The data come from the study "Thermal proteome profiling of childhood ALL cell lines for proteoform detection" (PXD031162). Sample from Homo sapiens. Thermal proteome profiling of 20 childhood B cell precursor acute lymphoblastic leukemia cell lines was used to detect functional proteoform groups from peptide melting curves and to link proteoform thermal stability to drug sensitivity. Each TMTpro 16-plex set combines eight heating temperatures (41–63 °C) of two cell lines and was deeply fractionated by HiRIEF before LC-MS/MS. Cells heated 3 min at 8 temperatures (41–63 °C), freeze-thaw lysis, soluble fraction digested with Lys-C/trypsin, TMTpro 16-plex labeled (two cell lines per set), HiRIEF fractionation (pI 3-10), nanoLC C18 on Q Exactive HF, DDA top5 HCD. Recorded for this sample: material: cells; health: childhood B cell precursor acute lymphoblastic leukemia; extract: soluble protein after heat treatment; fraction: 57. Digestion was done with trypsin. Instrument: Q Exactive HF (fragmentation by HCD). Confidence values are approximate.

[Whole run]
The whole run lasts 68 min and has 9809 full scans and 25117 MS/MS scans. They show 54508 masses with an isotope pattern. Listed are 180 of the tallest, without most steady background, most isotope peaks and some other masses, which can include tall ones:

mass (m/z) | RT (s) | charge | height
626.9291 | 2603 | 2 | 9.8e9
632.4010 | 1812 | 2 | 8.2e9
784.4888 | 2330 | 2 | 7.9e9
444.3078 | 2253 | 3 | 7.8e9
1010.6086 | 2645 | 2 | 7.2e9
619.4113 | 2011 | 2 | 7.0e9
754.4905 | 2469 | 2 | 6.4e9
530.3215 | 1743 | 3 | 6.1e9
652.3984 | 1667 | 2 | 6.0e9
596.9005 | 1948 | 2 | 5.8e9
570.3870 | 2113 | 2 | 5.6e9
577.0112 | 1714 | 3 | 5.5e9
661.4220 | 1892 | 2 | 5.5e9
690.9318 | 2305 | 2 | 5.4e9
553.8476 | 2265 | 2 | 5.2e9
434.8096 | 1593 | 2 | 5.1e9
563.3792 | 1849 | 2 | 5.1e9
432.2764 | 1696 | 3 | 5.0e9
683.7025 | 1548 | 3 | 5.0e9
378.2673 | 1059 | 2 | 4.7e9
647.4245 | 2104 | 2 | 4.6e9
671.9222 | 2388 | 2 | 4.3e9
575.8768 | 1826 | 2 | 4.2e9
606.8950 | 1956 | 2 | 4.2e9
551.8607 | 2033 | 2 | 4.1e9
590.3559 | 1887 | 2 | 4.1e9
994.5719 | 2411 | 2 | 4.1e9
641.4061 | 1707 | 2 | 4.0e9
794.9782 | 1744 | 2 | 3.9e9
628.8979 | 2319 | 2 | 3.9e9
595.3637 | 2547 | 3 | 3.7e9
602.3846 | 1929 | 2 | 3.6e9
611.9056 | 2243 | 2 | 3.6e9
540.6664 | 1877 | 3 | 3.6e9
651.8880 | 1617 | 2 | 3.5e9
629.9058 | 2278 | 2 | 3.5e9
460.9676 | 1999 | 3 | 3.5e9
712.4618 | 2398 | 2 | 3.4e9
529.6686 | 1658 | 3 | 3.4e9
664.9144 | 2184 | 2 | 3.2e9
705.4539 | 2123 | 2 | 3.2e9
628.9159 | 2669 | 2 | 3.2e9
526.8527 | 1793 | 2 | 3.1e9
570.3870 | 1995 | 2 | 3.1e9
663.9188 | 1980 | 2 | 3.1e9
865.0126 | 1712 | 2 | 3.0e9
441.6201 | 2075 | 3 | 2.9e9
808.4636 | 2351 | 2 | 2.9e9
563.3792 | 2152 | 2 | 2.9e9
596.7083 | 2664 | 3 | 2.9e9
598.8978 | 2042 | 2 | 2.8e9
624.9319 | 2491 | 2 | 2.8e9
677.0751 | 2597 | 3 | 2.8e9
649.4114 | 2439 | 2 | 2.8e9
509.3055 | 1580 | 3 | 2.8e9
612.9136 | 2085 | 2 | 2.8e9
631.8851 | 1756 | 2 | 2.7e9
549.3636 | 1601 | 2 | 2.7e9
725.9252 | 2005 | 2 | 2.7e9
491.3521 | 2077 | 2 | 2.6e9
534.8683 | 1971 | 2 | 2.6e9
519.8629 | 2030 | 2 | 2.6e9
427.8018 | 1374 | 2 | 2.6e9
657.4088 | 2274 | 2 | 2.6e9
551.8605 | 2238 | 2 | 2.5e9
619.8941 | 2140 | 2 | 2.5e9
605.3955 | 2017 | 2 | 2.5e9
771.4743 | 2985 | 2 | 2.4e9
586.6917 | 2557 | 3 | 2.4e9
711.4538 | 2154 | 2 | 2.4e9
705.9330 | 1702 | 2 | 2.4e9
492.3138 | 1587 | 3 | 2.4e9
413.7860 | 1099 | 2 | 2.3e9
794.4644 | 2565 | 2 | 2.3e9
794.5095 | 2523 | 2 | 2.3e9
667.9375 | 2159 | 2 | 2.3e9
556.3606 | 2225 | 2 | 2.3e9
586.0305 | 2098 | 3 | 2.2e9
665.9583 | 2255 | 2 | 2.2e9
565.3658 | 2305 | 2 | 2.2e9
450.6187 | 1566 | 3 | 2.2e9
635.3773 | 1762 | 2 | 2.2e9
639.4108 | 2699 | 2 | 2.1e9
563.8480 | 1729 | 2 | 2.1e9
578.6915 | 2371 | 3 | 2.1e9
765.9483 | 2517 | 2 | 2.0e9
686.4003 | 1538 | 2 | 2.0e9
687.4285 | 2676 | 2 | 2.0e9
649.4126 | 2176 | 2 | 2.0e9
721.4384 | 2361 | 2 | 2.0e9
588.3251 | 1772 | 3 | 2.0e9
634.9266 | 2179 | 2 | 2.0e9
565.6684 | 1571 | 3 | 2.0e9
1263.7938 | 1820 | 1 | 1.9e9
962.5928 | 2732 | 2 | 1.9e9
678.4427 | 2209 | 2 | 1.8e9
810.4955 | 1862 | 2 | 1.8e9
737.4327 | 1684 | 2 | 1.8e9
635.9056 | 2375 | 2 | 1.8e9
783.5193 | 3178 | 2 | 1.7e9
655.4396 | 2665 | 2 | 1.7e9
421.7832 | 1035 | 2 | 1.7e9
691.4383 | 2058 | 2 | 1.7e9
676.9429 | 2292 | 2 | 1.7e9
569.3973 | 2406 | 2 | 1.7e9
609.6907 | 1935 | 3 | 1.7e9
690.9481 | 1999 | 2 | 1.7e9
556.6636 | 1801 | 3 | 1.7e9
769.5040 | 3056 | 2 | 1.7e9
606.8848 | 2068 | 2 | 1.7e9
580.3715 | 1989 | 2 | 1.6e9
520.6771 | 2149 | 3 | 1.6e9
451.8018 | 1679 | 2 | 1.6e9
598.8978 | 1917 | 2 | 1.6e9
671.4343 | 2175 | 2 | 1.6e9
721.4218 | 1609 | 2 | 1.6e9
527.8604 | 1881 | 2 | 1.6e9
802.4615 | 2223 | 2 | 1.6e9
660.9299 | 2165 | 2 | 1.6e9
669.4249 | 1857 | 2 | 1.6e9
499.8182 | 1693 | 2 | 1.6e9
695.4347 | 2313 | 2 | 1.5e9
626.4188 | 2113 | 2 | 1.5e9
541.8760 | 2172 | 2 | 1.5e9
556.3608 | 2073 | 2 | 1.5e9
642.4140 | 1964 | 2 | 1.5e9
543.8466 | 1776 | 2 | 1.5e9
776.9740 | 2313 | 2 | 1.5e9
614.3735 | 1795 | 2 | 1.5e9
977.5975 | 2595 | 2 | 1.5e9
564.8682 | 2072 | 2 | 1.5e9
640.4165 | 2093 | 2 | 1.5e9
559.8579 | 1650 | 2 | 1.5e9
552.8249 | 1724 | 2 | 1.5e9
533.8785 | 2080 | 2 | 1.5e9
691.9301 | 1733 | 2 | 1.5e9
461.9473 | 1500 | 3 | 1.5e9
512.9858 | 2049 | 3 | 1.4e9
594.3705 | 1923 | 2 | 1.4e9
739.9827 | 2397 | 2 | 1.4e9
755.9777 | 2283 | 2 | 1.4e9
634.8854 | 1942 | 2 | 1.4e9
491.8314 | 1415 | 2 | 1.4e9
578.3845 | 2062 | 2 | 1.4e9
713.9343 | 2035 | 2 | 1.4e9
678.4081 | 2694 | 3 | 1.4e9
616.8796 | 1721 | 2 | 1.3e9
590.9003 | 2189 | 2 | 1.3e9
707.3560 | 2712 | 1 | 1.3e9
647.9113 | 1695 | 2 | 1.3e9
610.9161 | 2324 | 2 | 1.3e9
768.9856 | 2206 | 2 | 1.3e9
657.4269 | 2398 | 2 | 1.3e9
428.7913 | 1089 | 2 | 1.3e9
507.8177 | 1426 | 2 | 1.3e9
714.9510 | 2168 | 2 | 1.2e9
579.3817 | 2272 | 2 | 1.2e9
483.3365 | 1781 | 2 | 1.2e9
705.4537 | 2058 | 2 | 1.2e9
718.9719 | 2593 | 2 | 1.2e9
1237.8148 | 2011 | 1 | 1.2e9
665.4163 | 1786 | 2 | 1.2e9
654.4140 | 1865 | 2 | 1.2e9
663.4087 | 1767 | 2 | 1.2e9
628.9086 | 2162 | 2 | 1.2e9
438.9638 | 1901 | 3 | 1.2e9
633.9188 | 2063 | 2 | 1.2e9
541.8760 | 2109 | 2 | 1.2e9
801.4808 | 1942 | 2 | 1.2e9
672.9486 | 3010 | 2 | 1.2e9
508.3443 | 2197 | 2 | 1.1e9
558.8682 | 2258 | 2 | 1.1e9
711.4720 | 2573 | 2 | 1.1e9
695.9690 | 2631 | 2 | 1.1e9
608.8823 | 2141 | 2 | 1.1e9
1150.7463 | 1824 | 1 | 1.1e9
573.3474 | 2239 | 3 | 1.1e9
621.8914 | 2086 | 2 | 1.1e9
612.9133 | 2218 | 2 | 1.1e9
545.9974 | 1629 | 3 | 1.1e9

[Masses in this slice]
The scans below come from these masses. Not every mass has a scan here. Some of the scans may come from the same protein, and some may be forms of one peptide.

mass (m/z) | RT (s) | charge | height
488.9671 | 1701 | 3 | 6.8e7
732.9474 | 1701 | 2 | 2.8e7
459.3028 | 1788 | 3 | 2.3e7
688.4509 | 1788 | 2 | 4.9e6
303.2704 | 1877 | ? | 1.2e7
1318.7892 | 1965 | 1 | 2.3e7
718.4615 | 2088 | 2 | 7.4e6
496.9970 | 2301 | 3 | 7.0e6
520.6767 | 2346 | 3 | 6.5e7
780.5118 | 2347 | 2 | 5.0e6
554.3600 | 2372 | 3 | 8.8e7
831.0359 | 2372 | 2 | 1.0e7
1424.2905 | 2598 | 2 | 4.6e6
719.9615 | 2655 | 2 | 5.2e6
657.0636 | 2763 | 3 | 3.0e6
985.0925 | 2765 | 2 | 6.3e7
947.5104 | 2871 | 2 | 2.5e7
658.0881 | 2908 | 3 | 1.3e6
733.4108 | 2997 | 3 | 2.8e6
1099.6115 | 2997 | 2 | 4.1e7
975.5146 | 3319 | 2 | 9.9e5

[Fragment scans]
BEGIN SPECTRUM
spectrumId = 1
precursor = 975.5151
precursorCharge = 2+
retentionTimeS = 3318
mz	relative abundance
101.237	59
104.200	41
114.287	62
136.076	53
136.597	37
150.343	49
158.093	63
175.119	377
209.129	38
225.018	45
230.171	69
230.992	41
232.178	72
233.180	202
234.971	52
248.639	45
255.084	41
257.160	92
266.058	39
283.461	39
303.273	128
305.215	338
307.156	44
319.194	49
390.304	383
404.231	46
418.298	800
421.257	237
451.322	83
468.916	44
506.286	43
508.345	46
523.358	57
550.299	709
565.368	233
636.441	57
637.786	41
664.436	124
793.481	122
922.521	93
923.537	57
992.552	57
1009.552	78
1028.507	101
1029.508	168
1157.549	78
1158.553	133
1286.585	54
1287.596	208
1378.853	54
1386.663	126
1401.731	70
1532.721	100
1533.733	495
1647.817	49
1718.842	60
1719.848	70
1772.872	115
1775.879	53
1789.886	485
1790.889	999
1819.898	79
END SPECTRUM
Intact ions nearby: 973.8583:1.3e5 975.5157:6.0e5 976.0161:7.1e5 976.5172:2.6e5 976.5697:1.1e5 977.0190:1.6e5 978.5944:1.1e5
Assignment: (+304.21)-IFVEESIYDEFVR (prob. 99%)
Protein: Aldehyde dehydrogenase 1A1 (ALDH1A1, P00352)
Peak annotations:
y1 175.119
y3 421.257
y4 550.299
y8 1028.507
y9 1157.549
y10 1286.585
y12 1532.721
b1 418.298
b2 565.368
b3 664.436
b4 793.481
b5 922.521
b6 1009.552
y1-NH3 158.093
y2-NH3 257.160
y3-NH3 404.231
a1 390.304
a3 636.441
imm(Y) 136.076
cleaved tag 305.215

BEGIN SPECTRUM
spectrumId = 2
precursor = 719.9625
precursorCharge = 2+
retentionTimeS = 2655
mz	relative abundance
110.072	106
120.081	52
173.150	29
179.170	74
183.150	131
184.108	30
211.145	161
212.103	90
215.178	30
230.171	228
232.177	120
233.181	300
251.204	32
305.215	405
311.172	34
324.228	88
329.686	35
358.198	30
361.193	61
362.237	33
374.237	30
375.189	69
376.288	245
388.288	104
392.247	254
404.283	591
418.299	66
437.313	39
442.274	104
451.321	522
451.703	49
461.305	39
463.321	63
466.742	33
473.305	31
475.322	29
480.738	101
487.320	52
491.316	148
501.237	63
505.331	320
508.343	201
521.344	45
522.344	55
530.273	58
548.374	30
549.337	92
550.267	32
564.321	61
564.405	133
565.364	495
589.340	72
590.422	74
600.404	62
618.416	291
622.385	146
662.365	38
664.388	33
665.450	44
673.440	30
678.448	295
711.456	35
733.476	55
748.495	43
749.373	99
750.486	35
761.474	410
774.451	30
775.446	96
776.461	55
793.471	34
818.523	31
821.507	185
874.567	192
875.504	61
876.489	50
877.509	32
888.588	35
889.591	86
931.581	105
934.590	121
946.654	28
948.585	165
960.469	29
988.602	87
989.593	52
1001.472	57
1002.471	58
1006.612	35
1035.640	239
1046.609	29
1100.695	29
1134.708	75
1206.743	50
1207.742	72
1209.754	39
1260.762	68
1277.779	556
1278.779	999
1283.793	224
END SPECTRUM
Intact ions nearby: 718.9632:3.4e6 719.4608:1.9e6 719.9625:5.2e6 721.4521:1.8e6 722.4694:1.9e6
Assignment: (+304.21)-VTLE(+14.02)LGGK(+304.21) (prob. 90%)
Protein: Aldehyde dehydrogenase 1A1 (ALDH1A1, P00352) (or a close relative)
Peak annotations:
y1 451.321
y2 508.343
y3 565.364
y4 678.448
y5 821.507
y6 934.590
y7 1035.640
b1 404.283
b2 505.331
b3 618.416
b4 761.474
b5 874.567
b6 931.581
b7 988.602
y2-NH3 491.316
b2-H2O 487.320
b3-H2O 600.404
a1 376.288
a3 590.422
a4 733.476
int(TLE(+14.02)) 358.198
cleaved tag 305.215

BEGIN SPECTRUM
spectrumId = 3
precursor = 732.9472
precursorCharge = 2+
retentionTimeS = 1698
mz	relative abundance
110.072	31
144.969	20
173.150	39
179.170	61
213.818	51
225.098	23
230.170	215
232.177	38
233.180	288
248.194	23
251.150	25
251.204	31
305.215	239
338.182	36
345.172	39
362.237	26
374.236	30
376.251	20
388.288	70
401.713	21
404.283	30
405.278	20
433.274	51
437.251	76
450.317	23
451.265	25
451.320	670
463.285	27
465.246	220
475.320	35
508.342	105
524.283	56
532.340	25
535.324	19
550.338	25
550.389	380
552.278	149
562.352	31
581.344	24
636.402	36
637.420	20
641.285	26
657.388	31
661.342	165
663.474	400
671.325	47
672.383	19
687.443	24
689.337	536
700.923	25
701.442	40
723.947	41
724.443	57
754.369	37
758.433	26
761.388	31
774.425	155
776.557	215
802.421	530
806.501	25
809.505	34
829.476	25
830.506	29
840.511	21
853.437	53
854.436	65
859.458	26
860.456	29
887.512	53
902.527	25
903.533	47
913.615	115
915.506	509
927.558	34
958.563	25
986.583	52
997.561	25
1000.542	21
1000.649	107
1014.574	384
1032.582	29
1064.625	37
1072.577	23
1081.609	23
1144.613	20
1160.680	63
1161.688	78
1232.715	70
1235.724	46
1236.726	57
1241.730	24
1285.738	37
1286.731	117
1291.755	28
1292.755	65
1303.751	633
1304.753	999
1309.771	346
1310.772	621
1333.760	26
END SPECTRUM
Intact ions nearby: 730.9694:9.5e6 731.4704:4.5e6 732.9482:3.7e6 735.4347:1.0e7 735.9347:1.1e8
Assignment: (+304.21)-C(+57.02)SHLLVK(+304.21) (prob. 99%)
Protein: Peptidyl-prolyl cis-trans isomerase NIMA-interacting 1 (PIN1, Q13526)
Peak annotations:
y1 451.320
y2 550.389
y3 663.474
y4 776.557
y5 913.615
y6 1000.649
b1 465.246
b2 552.278
b3 689.337
b4 802.421
b4 2+ 401.713
b5 915.506
b6 1014.574
b3-H2O 671.325
a1 437.251
a2 524.283
a3 661.342
a4 774.425
a5 887.512
a6 986.583
precursor-H2O 2+ 723.947
int(SH) 225.098
int(HL) 251.150
int(SHL) 338.182
int(SHLL) 451.265
imm(H) 110.072
cleaved tag 305.215
precursor-H2O 2+ isotope 724.443

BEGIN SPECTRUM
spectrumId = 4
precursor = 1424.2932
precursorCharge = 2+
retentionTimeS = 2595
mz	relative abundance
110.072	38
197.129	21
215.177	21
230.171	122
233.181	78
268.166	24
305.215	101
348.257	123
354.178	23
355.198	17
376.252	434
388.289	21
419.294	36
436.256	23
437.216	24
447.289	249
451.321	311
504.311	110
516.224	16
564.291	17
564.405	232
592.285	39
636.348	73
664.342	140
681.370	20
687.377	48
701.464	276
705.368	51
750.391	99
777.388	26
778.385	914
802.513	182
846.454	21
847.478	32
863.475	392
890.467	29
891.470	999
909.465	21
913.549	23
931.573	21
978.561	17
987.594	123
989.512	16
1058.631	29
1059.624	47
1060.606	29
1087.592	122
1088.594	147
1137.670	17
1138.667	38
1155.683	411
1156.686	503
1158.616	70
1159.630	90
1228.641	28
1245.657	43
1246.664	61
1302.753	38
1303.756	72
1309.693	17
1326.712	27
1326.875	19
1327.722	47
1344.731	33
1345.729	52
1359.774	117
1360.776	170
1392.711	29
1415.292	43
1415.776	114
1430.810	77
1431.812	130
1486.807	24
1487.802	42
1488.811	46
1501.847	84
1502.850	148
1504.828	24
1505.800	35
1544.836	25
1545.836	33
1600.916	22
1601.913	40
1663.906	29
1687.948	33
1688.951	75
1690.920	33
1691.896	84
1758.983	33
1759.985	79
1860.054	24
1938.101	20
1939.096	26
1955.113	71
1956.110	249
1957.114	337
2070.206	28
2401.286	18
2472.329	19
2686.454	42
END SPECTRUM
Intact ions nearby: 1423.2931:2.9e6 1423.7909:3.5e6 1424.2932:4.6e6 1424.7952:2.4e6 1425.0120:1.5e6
Assignment: (+304.21)-AAGC(+57.02)NIPVASVAAGFPAGQTHLK(+304.21) at M+2 (prob. 99%)
Protein: Deoxyribose-phosphate aldolase (DERA, Q9Y315)
Peak annotations:
y1 451.321
y2 564.405
y3 701.464
y4 802.513
y6 987.594
y7 1058.631
y8 1155.683
y9 1302.753
y10 1359.774
y11 1430.810
y12 1501.847
y13 1600.916
y14 1687.948
y15 1758.983
y17 1955.113
b1 376.252
b2 447.289
b3 504.311
b4 664.342
b5 778.385
b6 891.470
b8 1087.592
b10 1245.657
b11 1344.731
b12 1415.776
b13 1486.807
y5-NH3 913.549
y8-H2O 1137.670
b10-NH3 1228.641
b11-H2O 1326.712
a1 348.257
a2 419.294
a4 636.348
a5 750.391
a6 863.475
int(PV) 197.129
int(PVA) 268.166
int(PAGQ) 354.178
int(PVAS) 355.198
int(PAGQTH) 592.285
imm(H) 110.072
cleaved tag 305.215
b8 isotope 1088.594
y8-H2O isotope 1138.667
y8 isotope 1156.686
b10 isotope 1246.664
y9 isotope 1303.756
b11-H2O isotope 1327.722
b11 isotope 1345.729
y10 isotope 1360.776
y11 isotope 1431.812
b13 isotope 1487.802
b13 2nd isotope 1488.811
y12 isotope 1502.850
y13 isotope 1601.913
y14 isotope 1688.951
y15 isotope 1759.985
y17 isotope 1956.110
y17 2nd isotope 1957.114

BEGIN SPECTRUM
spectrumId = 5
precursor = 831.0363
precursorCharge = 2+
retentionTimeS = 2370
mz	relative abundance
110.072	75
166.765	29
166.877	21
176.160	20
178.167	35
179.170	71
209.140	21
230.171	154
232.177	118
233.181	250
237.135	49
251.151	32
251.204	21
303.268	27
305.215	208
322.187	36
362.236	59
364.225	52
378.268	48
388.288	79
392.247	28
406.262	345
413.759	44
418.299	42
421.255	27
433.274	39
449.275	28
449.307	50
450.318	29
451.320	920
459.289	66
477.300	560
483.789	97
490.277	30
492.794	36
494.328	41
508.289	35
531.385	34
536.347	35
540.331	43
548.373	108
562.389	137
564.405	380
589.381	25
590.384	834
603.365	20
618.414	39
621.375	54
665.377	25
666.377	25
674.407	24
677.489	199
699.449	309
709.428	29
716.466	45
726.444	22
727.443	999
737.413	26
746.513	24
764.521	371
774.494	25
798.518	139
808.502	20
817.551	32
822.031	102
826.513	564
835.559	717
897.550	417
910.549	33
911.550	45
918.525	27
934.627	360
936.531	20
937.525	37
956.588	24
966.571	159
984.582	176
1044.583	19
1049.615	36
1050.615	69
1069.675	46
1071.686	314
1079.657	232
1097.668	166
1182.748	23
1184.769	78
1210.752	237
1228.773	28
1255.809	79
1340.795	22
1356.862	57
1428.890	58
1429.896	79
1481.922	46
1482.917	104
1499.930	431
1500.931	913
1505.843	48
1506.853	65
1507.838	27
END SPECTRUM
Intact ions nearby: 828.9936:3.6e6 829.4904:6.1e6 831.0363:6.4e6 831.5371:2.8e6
Assignment: (+304.21)-TALHVASLIK(+304.21) (prob. 99%)
Protein: Aldehyde dehydrogenase 1A1 (ALDH1A1, P00352)
Peak annotations:
y1 451.320
y2 564.405
y3 677.489
y4 764.521
y5 835.559
y6 934.627
y7 1071.686
y7 2+ 536.347
y8 1184.769
y9 1255.809
b1 406.262
b2 477.300
b3 590.384
b4 727.443
b5 826.513
b5 2+ 413.759
b6 897.550
b6 2+ 449.275
b7 984.582
b7 2+ 492.794
b8 1097.668
b9 1210.752
y4-H2O 746.513
y5-H2O 817.551
b2-H2O 459.289
b4-H2O 709.428
b5-H2O 808.502
b7-H2O 966.571
b7-H2O 2+ 483.789
b8-H2O 1079.657
b8-H2O 2+ 540.331
a1 378.268
a2 449.307
a3 562.389
a4 699.449
a5 798.518
a7 956.588
a8 1069.675
a9 1182.748
precursor-H2O 2+ 822.031
int(HV-CO) 209.140
int(HV) 237.135
int(LH) 251.151
int(ALH) 322.187
int(ALHV) 421.255
imm(H) 110.072
cleaved tag 305.215

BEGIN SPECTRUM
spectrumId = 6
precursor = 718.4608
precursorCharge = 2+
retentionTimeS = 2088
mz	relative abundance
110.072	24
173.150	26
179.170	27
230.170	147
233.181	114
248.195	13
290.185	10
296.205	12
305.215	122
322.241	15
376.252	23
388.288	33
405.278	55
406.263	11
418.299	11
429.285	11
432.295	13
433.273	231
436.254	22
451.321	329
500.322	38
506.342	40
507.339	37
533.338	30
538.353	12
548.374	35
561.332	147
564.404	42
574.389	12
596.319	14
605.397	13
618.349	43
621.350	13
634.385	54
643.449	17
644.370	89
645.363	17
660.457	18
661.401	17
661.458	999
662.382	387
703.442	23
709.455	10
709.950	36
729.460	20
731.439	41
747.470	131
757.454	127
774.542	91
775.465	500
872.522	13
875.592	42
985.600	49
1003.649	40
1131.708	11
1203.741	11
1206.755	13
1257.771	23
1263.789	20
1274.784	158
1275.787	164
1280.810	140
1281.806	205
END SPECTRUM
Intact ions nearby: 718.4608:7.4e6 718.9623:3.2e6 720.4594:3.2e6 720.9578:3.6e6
Assignment: (+304.21)-QQTIPLK(+304.21) (prob. 99%)
Protein: HAUS augmin-like complex subunit 1 (HAUS1, Q96CS2)
Peak annotations:
y1 451.321
y2 564.404
y3 661.458
y4 774.542
y5 875.592
y6 1003.649
b1 433.273
b2 561.332
b3 662.382
b4 775.465
b5 872.522
b6 985.600
y3-H2O 643.449
b3-H2O 644.370
b4-H2O 757.454
a1 405.278
a2 533.338
a3 634.385
a4 747.470
precursor-H2O 2+ 709.455
precursor-NH3 2+ 709.950
cleaved tag 305.215

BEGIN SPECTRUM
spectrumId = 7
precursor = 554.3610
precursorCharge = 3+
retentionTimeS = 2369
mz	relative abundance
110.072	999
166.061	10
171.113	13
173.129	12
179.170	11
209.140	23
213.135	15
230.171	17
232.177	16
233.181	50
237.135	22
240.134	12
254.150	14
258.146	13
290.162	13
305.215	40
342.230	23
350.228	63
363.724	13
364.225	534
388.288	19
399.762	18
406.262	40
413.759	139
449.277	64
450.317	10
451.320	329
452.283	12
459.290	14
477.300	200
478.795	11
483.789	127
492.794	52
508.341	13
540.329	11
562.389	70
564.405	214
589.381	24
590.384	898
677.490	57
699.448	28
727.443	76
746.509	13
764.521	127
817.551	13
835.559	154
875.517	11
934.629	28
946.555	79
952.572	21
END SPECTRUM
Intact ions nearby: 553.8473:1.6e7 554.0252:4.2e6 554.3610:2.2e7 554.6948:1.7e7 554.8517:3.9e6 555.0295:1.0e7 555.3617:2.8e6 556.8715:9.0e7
Same neutral mass as scan 5, at another charge and at about the same time. The peaks in common include that scan's b6 2+, b7 2+, y1, y2, y3, y4, y5 and y6.
Assignment: (+304.21)-TALHVASLIK(+304.21) (prob. 99%)
Protein: Aldehyde dehydrogenase 1A1 (ALDH1A1, P00352)
Peak annotations:
y1 451.320
y2 564.405
y3 677.490
y4 764.521
y5 835.559
y6 934.629
b1 406.262
b2 477.300
b3 590.384
b4 727.443
b4 2+ 364.225
b5 2+ 413.759
b6 2+ 449.277
b7 2+ 492.794
y4-H2O 746.509
y5-H2O 817.551
b2-H2O 459.290
b7-H2O 2+ 483.789
b8-H2O 2+ 540.329
a3 562.389
a4 699.448
int(VA) 171.113
int(HV-CO) 209.140
int(HV) 237.135
int(VAS-H2O) 240.134
int(VAS) 258.146
imm(H) 110.072
cleaved tag 305.215

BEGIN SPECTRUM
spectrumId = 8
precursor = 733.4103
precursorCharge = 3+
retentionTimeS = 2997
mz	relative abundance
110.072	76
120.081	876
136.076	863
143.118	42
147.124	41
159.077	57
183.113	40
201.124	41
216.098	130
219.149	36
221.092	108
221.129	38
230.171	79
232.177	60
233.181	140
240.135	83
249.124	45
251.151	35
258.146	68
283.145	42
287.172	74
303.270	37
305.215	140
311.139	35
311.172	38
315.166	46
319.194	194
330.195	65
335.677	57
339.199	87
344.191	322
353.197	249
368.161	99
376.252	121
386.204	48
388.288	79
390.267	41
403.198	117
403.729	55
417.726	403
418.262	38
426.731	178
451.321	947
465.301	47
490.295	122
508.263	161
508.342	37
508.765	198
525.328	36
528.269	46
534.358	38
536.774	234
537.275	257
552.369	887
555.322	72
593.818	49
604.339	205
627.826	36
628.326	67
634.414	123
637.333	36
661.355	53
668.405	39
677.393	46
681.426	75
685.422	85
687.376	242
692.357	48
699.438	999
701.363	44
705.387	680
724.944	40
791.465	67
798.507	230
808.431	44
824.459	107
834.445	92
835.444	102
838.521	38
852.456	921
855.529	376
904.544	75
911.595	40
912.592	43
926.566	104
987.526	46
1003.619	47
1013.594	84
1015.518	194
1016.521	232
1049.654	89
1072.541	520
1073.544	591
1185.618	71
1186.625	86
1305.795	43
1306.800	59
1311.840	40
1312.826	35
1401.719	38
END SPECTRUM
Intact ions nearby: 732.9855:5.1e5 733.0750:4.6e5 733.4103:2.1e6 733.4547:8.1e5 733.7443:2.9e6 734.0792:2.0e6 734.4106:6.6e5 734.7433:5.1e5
Assignment: (+304.21)-ANNTFYGLSAGVFTK(+304.21) (prob. 99%)
Protein: Aldehyde dehydrogenase 1A1 (ALDH1A1, P00352)
Peak annotations:
y1 451.321
y2 552.369
y3 699.438
y4 798.507
y5 855.529
y6 926.566
y7 1013.594
b1 376.252
b2 490.295
b3 604.339
b4 705.387
b5 852.456
b6 1015.518
b7 1072.541
b8 1185.618
y2-H2O 534.358
y3-H2O 681.426
b4-H2O 687.376
b5-H2O 834.445
a4 677.393
a5 824.459
a6 987.526
int(SA) 159.077
int(LS-H2O) 183.113
int(LS) 201.124
int(NT) 216.098
int(YG) 221.092
int(TF-CO) 221.129
int(GLS-H2O) 240.135
int(TF) 249.124
int(GLS) 258.146
int(FY-CO) 283.145
int(FY) 311.139
int(SAGV) 315.166
int(FYG) 368.161
imm(F) 120.081
imm(Y) 136.076
cleaved tag 305.215
b6 isotope 1016.521
b7 isotope 1073.544
b8 isotope 1186.625

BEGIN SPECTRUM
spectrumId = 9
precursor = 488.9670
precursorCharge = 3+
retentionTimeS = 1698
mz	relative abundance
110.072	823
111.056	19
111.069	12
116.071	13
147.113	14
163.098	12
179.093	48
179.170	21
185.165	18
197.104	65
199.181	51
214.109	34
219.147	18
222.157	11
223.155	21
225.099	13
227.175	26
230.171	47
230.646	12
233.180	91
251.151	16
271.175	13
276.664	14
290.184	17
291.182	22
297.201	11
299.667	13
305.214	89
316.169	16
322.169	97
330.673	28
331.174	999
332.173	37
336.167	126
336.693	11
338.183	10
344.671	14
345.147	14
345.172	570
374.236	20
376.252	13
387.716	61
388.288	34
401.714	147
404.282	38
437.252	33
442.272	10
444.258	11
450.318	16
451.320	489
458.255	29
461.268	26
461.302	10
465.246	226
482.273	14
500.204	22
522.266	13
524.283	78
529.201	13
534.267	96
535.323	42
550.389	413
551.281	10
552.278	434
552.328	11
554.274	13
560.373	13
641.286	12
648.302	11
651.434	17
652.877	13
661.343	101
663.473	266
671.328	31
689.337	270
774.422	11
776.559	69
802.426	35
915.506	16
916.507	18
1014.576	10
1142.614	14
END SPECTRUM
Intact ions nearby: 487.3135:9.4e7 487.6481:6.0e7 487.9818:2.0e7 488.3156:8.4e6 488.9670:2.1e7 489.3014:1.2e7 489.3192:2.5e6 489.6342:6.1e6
Same neutral mass as scan 3, at another charge and at about the same time. Recurring here: scan 3's b4, b4 2+, b5, b6, y1, y2, y3 and y4.
Assignment: (+304.21)-C(+57.02)SHLLVK(+304.21) (prob. 99%)
Protein: Peptidyl-prolyl cis-trans isomerase NIMA-interacting 1 (PIN1, Q13526)
Peak annotations:
y1 451.320
y2 550.389
y3 663.473
y4 776.559
b1 465.246
b2 552.278
b3 689.337
b3 2+ 345.172
b4 802.426
b4 2+ 401.714
b5 915.506
b5 2+ 458.255
b6 1014.576
b2-H2O 534.267
b3-H2O 671.328
b3-H2O 2+ 336.167
a1 437.252
a2 524.283
a3 661.343
a4 774.422
int(SH-CO) 197.104
int(LL-CO) 199.181
int(HL-CO) 223.155
int(SH) 225.099
int(LL) 227.175
int(HL) 251.151
int(SHL) 338.183
imm(H) 110.072
cleaved tag 305.214
b5 isotope 916.507

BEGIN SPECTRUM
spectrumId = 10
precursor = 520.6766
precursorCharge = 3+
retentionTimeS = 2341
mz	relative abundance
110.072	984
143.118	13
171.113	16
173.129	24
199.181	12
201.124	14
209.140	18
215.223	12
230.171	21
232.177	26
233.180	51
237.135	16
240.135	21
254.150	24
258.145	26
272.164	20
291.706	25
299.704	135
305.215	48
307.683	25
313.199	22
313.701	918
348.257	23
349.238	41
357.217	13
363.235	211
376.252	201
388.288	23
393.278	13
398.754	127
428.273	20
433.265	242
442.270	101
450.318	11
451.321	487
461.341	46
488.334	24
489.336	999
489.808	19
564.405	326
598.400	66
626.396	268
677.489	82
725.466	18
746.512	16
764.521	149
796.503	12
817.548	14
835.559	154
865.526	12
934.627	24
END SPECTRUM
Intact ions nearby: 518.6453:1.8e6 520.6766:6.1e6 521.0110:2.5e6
Compared with scan 5, the neutral mass is about 101.05 Da lighter. Shared peaks include that scan's y1, y2, y3, y4, y5 and y6. Moved by the same mass, divided by the ion's charge: that scan's b2 to 376.252 (b1 here), b3 to 489.336 (b2 here), b4 to 626.396 (b3 here), b5 to 725.466 (b4 here), b5 2+ to 363.235 (b4 2+ here).
Assignment: (+304.21)-ALHVASLIK(+304.21) (prob. 99%)
Protein: Aldehyde dehydrogenase 1A1 (ALDH1A1, P00352)
Peak annotations:
y1 451.321
y2 564.405
y3 677.489
y4 764.521
y5 835.559
y6 934.627
b1 376.252
b2 489.336
b3 626.396
b3 2+ 313.701
b4 725.466
b4 2+ 363.235
b5 796.503
b5 2+ 398.754
b6 2+ 442.270
y4-H2O 746.512
y5-H2O 817.548
b6-H2O 865.526
b6-H2O 2+ 433.265
b7-H2O 2+ 489.808
a1 348.257
a2 461.341
a3 598.400
int(VA-CO) 143.118
int(VA) 171.113
int(SL-CO) 173.129
int(SL) 201.124
int(HV-CO) 209.140
int(HV) 237.135
int(VAS-H2O) 240.135
int(VAS) 258.145
imm(H) 110.072
cleaved tag 305.215

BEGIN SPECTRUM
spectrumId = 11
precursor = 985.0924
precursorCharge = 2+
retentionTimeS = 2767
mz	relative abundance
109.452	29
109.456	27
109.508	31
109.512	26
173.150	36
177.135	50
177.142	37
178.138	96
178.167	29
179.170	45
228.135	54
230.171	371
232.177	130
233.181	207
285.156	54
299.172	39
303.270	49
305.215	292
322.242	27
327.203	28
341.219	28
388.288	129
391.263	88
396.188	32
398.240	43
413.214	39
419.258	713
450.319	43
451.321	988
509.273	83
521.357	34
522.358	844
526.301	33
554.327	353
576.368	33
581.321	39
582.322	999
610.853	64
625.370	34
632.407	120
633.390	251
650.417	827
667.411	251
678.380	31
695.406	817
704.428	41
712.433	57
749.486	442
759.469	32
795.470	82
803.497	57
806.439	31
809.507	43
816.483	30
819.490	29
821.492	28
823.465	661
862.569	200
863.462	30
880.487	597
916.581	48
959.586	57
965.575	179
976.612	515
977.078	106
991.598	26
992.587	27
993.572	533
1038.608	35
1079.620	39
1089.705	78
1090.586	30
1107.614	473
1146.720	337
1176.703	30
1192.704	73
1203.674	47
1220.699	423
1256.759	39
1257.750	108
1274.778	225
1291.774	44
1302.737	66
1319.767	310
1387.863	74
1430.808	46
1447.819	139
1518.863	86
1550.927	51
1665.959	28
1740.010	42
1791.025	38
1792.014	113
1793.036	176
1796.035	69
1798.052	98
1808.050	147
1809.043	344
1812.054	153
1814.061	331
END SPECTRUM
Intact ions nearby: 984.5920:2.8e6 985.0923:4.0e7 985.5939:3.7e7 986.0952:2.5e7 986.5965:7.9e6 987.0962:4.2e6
Assignment: (+304.21)-NYIQGINLVQAK(+304.21) (prob. 99%)
Protein: Large ribosomal subunit protein bL12m (MRPL12, P52815)
Peak annotations:
y1 451.321
y2 522.358
y3 650.417
y4 749.486
y5 862.569
y6 976.612
y7 1089.705
y8 1146.720
y9 1274.778
y10 1387.863
y11 1550.927
b1 419.258
b2 582.322
b3 695.406
b4 823.465
b5 880.487
b6 993.572
b7 1107.614
b8 1220.699
b9 1319.767
b10 1447.819
b11 1518.863
y3-H2O 632.407
y3-NH3 633.390
y6-NH3 959.586
y9-NH3 1257.750
b3-NH3 678.380
b4-NH3 806.439
b5-NH3 863.462
b7-NH3 1090.586
b8-NH3 1203.674
b9-NH3 1302.737
b10-NH3 1430.808
a1 391.263
a2 554.327
a3 667.411
a4 795.470
a6 965.575
a7 1079.620
a8 1192.704
a9 1291.774
int(IN) 228.135
int(GIN) 285.156
int(IQG) 299.172
int(NLV) 327.203
int(INL) 341.219
int(GINL) 398.240
int(QGIN) 413.214
cleaved tag 305.215

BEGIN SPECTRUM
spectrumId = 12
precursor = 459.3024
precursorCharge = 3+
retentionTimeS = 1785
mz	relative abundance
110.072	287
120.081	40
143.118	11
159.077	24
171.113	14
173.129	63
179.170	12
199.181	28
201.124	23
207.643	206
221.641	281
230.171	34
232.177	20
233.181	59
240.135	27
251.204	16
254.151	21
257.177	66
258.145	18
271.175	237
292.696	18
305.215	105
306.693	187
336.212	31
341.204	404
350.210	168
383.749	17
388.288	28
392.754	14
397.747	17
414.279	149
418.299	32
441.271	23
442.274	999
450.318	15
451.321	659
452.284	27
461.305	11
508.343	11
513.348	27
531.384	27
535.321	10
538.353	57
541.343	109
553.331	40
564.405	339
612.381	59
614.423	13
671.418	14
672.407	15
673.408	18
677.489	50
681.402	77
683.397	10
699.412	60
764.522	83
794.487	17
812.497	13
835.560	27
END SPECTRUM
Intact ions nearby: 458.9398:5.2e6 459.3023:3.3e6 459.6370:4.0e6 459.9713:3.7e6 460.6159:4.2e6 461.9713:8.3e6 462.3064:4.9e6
Against scan 10, this peptide measures about 184.12 Da lighter. Recurring here: scan 10's y1, y2, y3, y4 and y5. Moved by the same mass, divided by the ion's charge: scan 10's b3 to 442.274 (b1 here), b3 2+ to 221.641 (b1 2+ here), b4 to 541.343 (b2 here), b4 2+ to 271.175 (b2 2+ here), b5 to 612.381 (b3 here).
Assignment: (+304.21)-HVASLIK(+304.21) (prob. 99%)
Protein: Aldehyde dehydrogenase 1A1 (ALDH1A1, P00352)
Peak annotations:
y1 451.321
y2 564.405
y3 677.489
y4 764.522
y5 835.560
b1 442.274
b1 2+ 221.641
b2 541.343
b2 2+ 271.175
b3 612.381
b3 2+ 306.693
b4 699.412
b4 2+ 350.210
b5 812.497
b4-H2O 681.402
b4-H2O 2+ 341.204
b5-H2O 794.487
b5-H2O 2+ 397.747
a1 414.279
a2 513.348
a4 671.418
int(VA-CO) 143.118
int(AS) 159.077
int(VA) 171.113
int(SL-CO) 173.129
int(SL) 201.124
int(VAS-H2O) 240.135
int(VAS) 258.145
imm(H) 110.072
cleaved tag 305.215

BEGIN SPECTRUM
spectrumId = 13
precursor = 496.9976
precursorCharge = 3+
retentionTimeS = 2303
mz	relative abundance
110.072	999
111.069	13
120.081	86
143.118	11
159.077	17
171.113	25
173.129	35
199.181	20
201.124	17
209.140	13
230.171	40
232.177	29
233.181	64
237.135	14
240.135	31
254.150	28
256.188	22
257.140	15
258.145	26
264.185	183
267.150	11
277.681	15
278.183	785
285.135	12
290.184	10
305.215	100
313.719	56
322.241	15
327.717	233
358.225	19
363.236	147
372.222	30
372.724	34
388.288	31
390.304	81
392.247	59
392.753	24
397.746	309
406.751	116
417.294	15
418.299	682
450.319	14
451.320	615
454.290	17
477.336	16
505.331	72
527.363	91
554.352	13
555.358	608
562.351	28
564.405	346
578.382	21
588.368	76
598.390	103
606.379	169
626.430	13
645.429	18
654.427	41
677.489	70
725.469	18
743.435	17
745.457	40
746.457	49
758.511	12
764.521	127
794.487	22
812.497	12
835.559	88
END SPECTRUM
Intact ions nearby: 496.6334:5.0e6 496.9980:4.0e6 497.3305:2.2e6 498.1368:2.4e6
Relative to scan 10, the neutral mass is about 71.04 Da lighter. Shared peaks include scan 10's y1, y2, y3, y4 and y5. Shifted by that mass, divided by the ion's charge: that scan's b2 to 418.299 (b1 here), b3 to 555.358 (b2 here), b3 2+ to 278.183 (b2 2+ here), b4 to 654.427 (b3 here), b4 2+ to 327.717 (b3 2+ here).
Assignment: (+304.21)-LHVASLIK(+304.21) (prob. 99%)
Protein: Aldehyde dehydrogenase 1A1 (ALDH1A1, P00352)
Peak annotations:
y1 451.320
y2 564.405
y3 677.489
y4 764.521
y5 835.559
b1 418.299
b2 555.358
b2 2+ 278.183
b3 654.427
b3 2+ 327.717
b4 725.469
b4 2+ 363.236
b5 812.497
b5 2+ 406.751
b5-H2O 794.487
b5-H2O 2+ 397.746
b6-H2O 2+ 454.290
a1 390.304
a2 527.363
a3 626.430
int(VA-CO) 143.118
int(AS) 159.077
int(VA) 171.113
int(SL-CO) 173.129
int(SL) 201.124
int(HV-CO) 209.140
int(HV) 237.135
int(VAS-H2O) 240.135
int(VAS) 258.145
imm(H) 110.072
cleaved tag 305.215

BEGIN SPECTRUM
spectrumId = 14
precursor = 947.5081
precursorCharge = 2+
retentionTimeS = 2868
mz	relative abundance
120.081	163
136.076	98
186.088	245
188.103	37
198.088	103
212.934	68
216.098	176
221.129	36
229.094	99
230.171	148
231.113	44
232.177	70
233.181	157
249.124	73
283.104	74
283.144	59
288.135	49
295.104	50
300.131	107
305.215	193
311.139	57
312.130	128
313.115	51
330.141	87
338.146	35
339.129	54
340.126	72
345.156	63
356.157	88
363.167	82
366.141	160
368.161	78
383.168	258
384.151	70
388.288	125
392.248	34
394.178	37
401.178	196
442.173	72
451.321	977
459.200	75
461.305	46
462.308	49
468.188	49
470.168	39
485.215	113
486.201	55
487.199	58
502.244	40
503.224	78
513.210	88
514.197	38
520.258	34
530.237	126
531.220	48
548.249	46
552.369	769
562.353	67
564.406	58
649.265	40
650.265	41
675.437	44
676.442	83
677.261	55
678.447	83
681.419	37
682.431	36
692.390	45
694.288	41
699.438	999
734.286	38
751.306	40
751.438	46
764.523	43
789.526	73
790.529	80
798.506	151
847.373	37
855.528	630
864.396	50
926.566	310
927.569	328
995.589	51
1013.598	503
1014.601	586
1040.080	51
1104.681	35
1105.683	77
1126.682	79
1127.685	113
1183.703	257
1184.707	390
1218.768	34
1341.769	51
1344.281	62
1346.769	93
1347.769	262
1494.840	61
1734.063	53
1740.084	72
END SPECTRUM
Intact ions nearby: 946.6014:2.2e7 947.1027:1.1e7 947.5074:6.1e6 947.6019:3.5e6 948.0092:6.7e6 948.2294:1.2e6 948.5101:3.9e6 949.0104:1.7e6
Against scan 8, this peptide measures about 304.21 Da lighter. The peaks in common include scan 8's y1, y2, y3, y4, y5, y6 and y7. Moved by the same mass: scan 8's b2 to 186.088, b3 to 300.131, b4 to 401.178, b5 to 548.249.
Assignment: ANNTFYGLSAGVFTK(+304.21) (prob. 99%)
Protein: Aldehyde dehydrogenase 1A1 (ALDH1A1, P00352)
Peak annotations:
y1 451.321
y2 552.369
y3 699.438
y4 798.506
y5 855.528
y6 926.566
y7 1013.598
y8 1126.682
y9 1183.703
y10 1346.769
b2 186.088
b3 300.131
b4 401.178
b5 548.249
y7-H2O 995.589
b3-NH3 283.104
b4-H2O 383.168
b4-NH3 384.151
b5-H2O 530.237
b5-NH3 531.220
b6-NH3 694.288
b7-NH3 751.306
b8-NH3 864.396
int(NT-CO) 188.103
int(NT-H2O) 198.088
int(NT) 216.098
int(TF-CO) 221.129
int(NN) 229.094
int(TF-H2O) 231.113
int(TF) 249.124
int(FY-CO) 283.144
int(FY) 311.139
int(NNT-H2O) 312.130
int(NNT) 330.141
int(NTF-H2O) 345.156
int(NTF) 363.167
int(FYG) 368.161
imm(F) 120.081
imm(Y) 136.076
cleaved tag 305.215
y6 isotope 927.569
y7 isotope 1014.601

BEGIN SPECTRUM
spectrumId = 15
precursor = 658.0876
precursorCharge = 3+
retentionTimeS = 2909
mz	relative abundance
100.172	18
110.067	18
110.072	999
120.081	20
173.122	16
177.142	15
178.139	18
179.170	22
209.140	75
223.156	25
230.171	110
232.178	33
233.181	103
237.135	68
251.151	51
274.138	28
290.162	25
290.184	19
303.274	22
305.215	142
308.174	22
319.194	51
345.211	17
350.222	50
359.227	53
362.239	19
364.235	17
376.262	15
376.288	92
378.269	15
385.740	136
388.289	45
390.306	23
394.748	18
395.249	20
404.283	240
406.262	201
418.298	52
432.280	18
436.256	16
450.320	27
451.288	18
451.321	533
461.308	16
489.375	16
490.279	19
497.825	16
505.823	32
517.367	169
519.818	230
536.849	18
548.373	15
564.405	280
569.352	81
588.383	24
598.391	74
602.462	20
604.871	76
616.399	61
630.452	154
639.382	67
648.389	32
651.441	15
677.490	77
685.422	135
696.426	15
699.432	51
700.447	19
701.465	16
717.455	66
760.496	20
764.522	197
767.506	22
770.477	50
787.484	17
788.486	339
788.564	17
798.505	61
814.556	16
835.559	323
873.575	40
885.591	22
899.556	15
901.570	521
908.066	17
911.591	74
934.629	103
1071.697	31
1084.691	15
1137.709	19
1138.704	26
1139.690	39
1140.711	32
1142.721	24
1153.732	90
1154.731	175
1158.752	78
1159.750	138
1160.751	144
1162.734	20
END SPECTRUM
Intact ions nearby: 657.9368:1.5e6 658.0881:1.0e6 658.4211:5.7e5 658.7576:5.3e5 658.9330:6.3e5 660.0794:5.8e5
Relative to scan 7, the neutral mass is about 311.18 Da heavier. The peaks in common include scan 7's b1, y1, y2, y3, y4, y5 and y6. Shifted by that mass, divided by the ion's charge: scan 7's b2 to 788.486 (b5 here), b3 to 901.570 (b6 here), b4 2+ to 519.818 (b7 2+ here), b5 2+ to 569.352 (b8 2+ here), b6 2+ to 604.871 (b9 2+ here).
Assignment: (+304.21)-TPLTALHVASLIK(+304.21) (prob. 99%)
Protein: Aldehyde dehydrogenase 1A1 (ALDH1A1, P00352)
Peak annotations:
y1 451.321
y2 564.405
y3 677.490
y4 764.522
y5 835.559
y6 934.629
y7 1071.697
b1 406.262
b3 616.399
b4 717.455
b5 788.486
b6 901.570
b7 2+ 519.818
b8 2+ 569.352
b9 2+ 604.871
b10 2+ 648.389
b3-H2O 598.391
b4-H2O 699.432
b5-H2O 770.477
b10-H2O 2+ 639.382
a1 378.269
a5 760.496
a6 873.575
int(HV-CO) 209.140
int(LH-CO) 223.156
int(HV) 237.135
int(LH) 251.151
int(HVA) 308.174
int(LHV) 350.222
imm(H) 110.072
cleaved tag 305.215

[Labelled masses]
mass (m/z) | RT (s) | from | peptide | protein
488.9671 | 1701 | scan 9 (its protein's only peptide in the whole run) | (+304.21)-C(+57.02)SHLLVK(+304.21) | PIN1 (rests on one peptide)
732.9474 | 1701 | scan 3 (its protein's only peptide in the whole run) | (+304.21)-C(+57.02)SHLLVK(+304.21) | PIN1 (rests on one peptide)
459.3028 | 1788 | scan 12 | (+304.21)-HVASLIK(+304.21) | ALDH1A1
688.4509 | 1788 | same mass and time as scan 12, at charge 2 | (+304.21)-HVASLIK(+304.21) | ALDH1A1
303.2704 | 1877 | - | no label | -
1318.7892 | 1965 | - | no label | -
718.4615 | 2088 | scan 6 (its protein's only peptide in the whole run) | (+304.21)-QQTIPLK(+304.21) | HAUS1 (rests on one peptide)
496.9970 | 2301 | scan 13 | (+304.21)-LHVASLIK(+304.21) | ALDH1A1
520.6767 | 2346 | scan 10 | (+304.21)-ALHVASLIK(+304.21) | ALDH1A1
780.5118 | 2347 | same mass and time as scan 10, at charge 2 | (+304.21)-ALHVASLIK(+304.21) | ALDH1A1
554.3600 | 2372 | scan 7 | (+304.21)-TALHVASLIK(+304.21) | ALDH1A1
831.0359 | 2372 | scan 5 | (+304.21)-TALHVASLIK(+304.21) | ALDH1A1
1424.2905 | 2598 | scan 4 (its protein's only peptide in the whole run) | (+304.21)-AAGC(+57.02)NIPVASVAAGFPAGQTHLK(+304.21) at M+2 | DERA (rests on one peptide)
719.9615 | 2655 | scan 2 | (+304.21)-VTLE(+14.02)LGGK(+304.21) | ALDH1A1 (or a close relative)
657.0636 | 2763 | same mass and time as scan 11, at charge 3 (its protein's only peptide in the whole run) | (+304.21)-NYIQGINLVQAK(+304.21) | MRPL12 (rests on one peptide)
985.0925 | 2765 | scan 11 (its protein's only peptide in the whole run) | (+304.21)-NYIQGINLVQAK(+304.21) | MRPL12 (rests on one peptide)
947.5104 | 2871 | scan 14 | ANNTFYGLSAGVFTK(+304.21) | ALDH1A1
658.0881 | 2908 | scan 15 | (+304.21)-TPLTALHVASLIK(+304.21) | ALDH1A1
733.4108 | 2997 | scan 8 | (+304.21)-ANNTFYGLSAGVFTK(+304.21) | ALDH1A1
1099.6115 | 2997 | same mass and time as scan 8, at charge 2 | (+304.21)-ANNTFYGLSAGVFTK(+304.21) | ALDH1A1
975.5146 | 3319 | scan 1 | (+304.21)-IFVEESIYDEFVR | ALDH1A1

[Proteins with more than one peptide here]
- Scans 1, 2, 5, 7, 8, 10, 12, 13, 14 and 15: 8 peptides of Aldehyde dehydrogenase 1A1 (ALDH1A1, P00352). These scans cover residues 198-210, 266-273, 309-321 and 421-435 of its 501 residues. 1 of the peptides could also come from a close relative.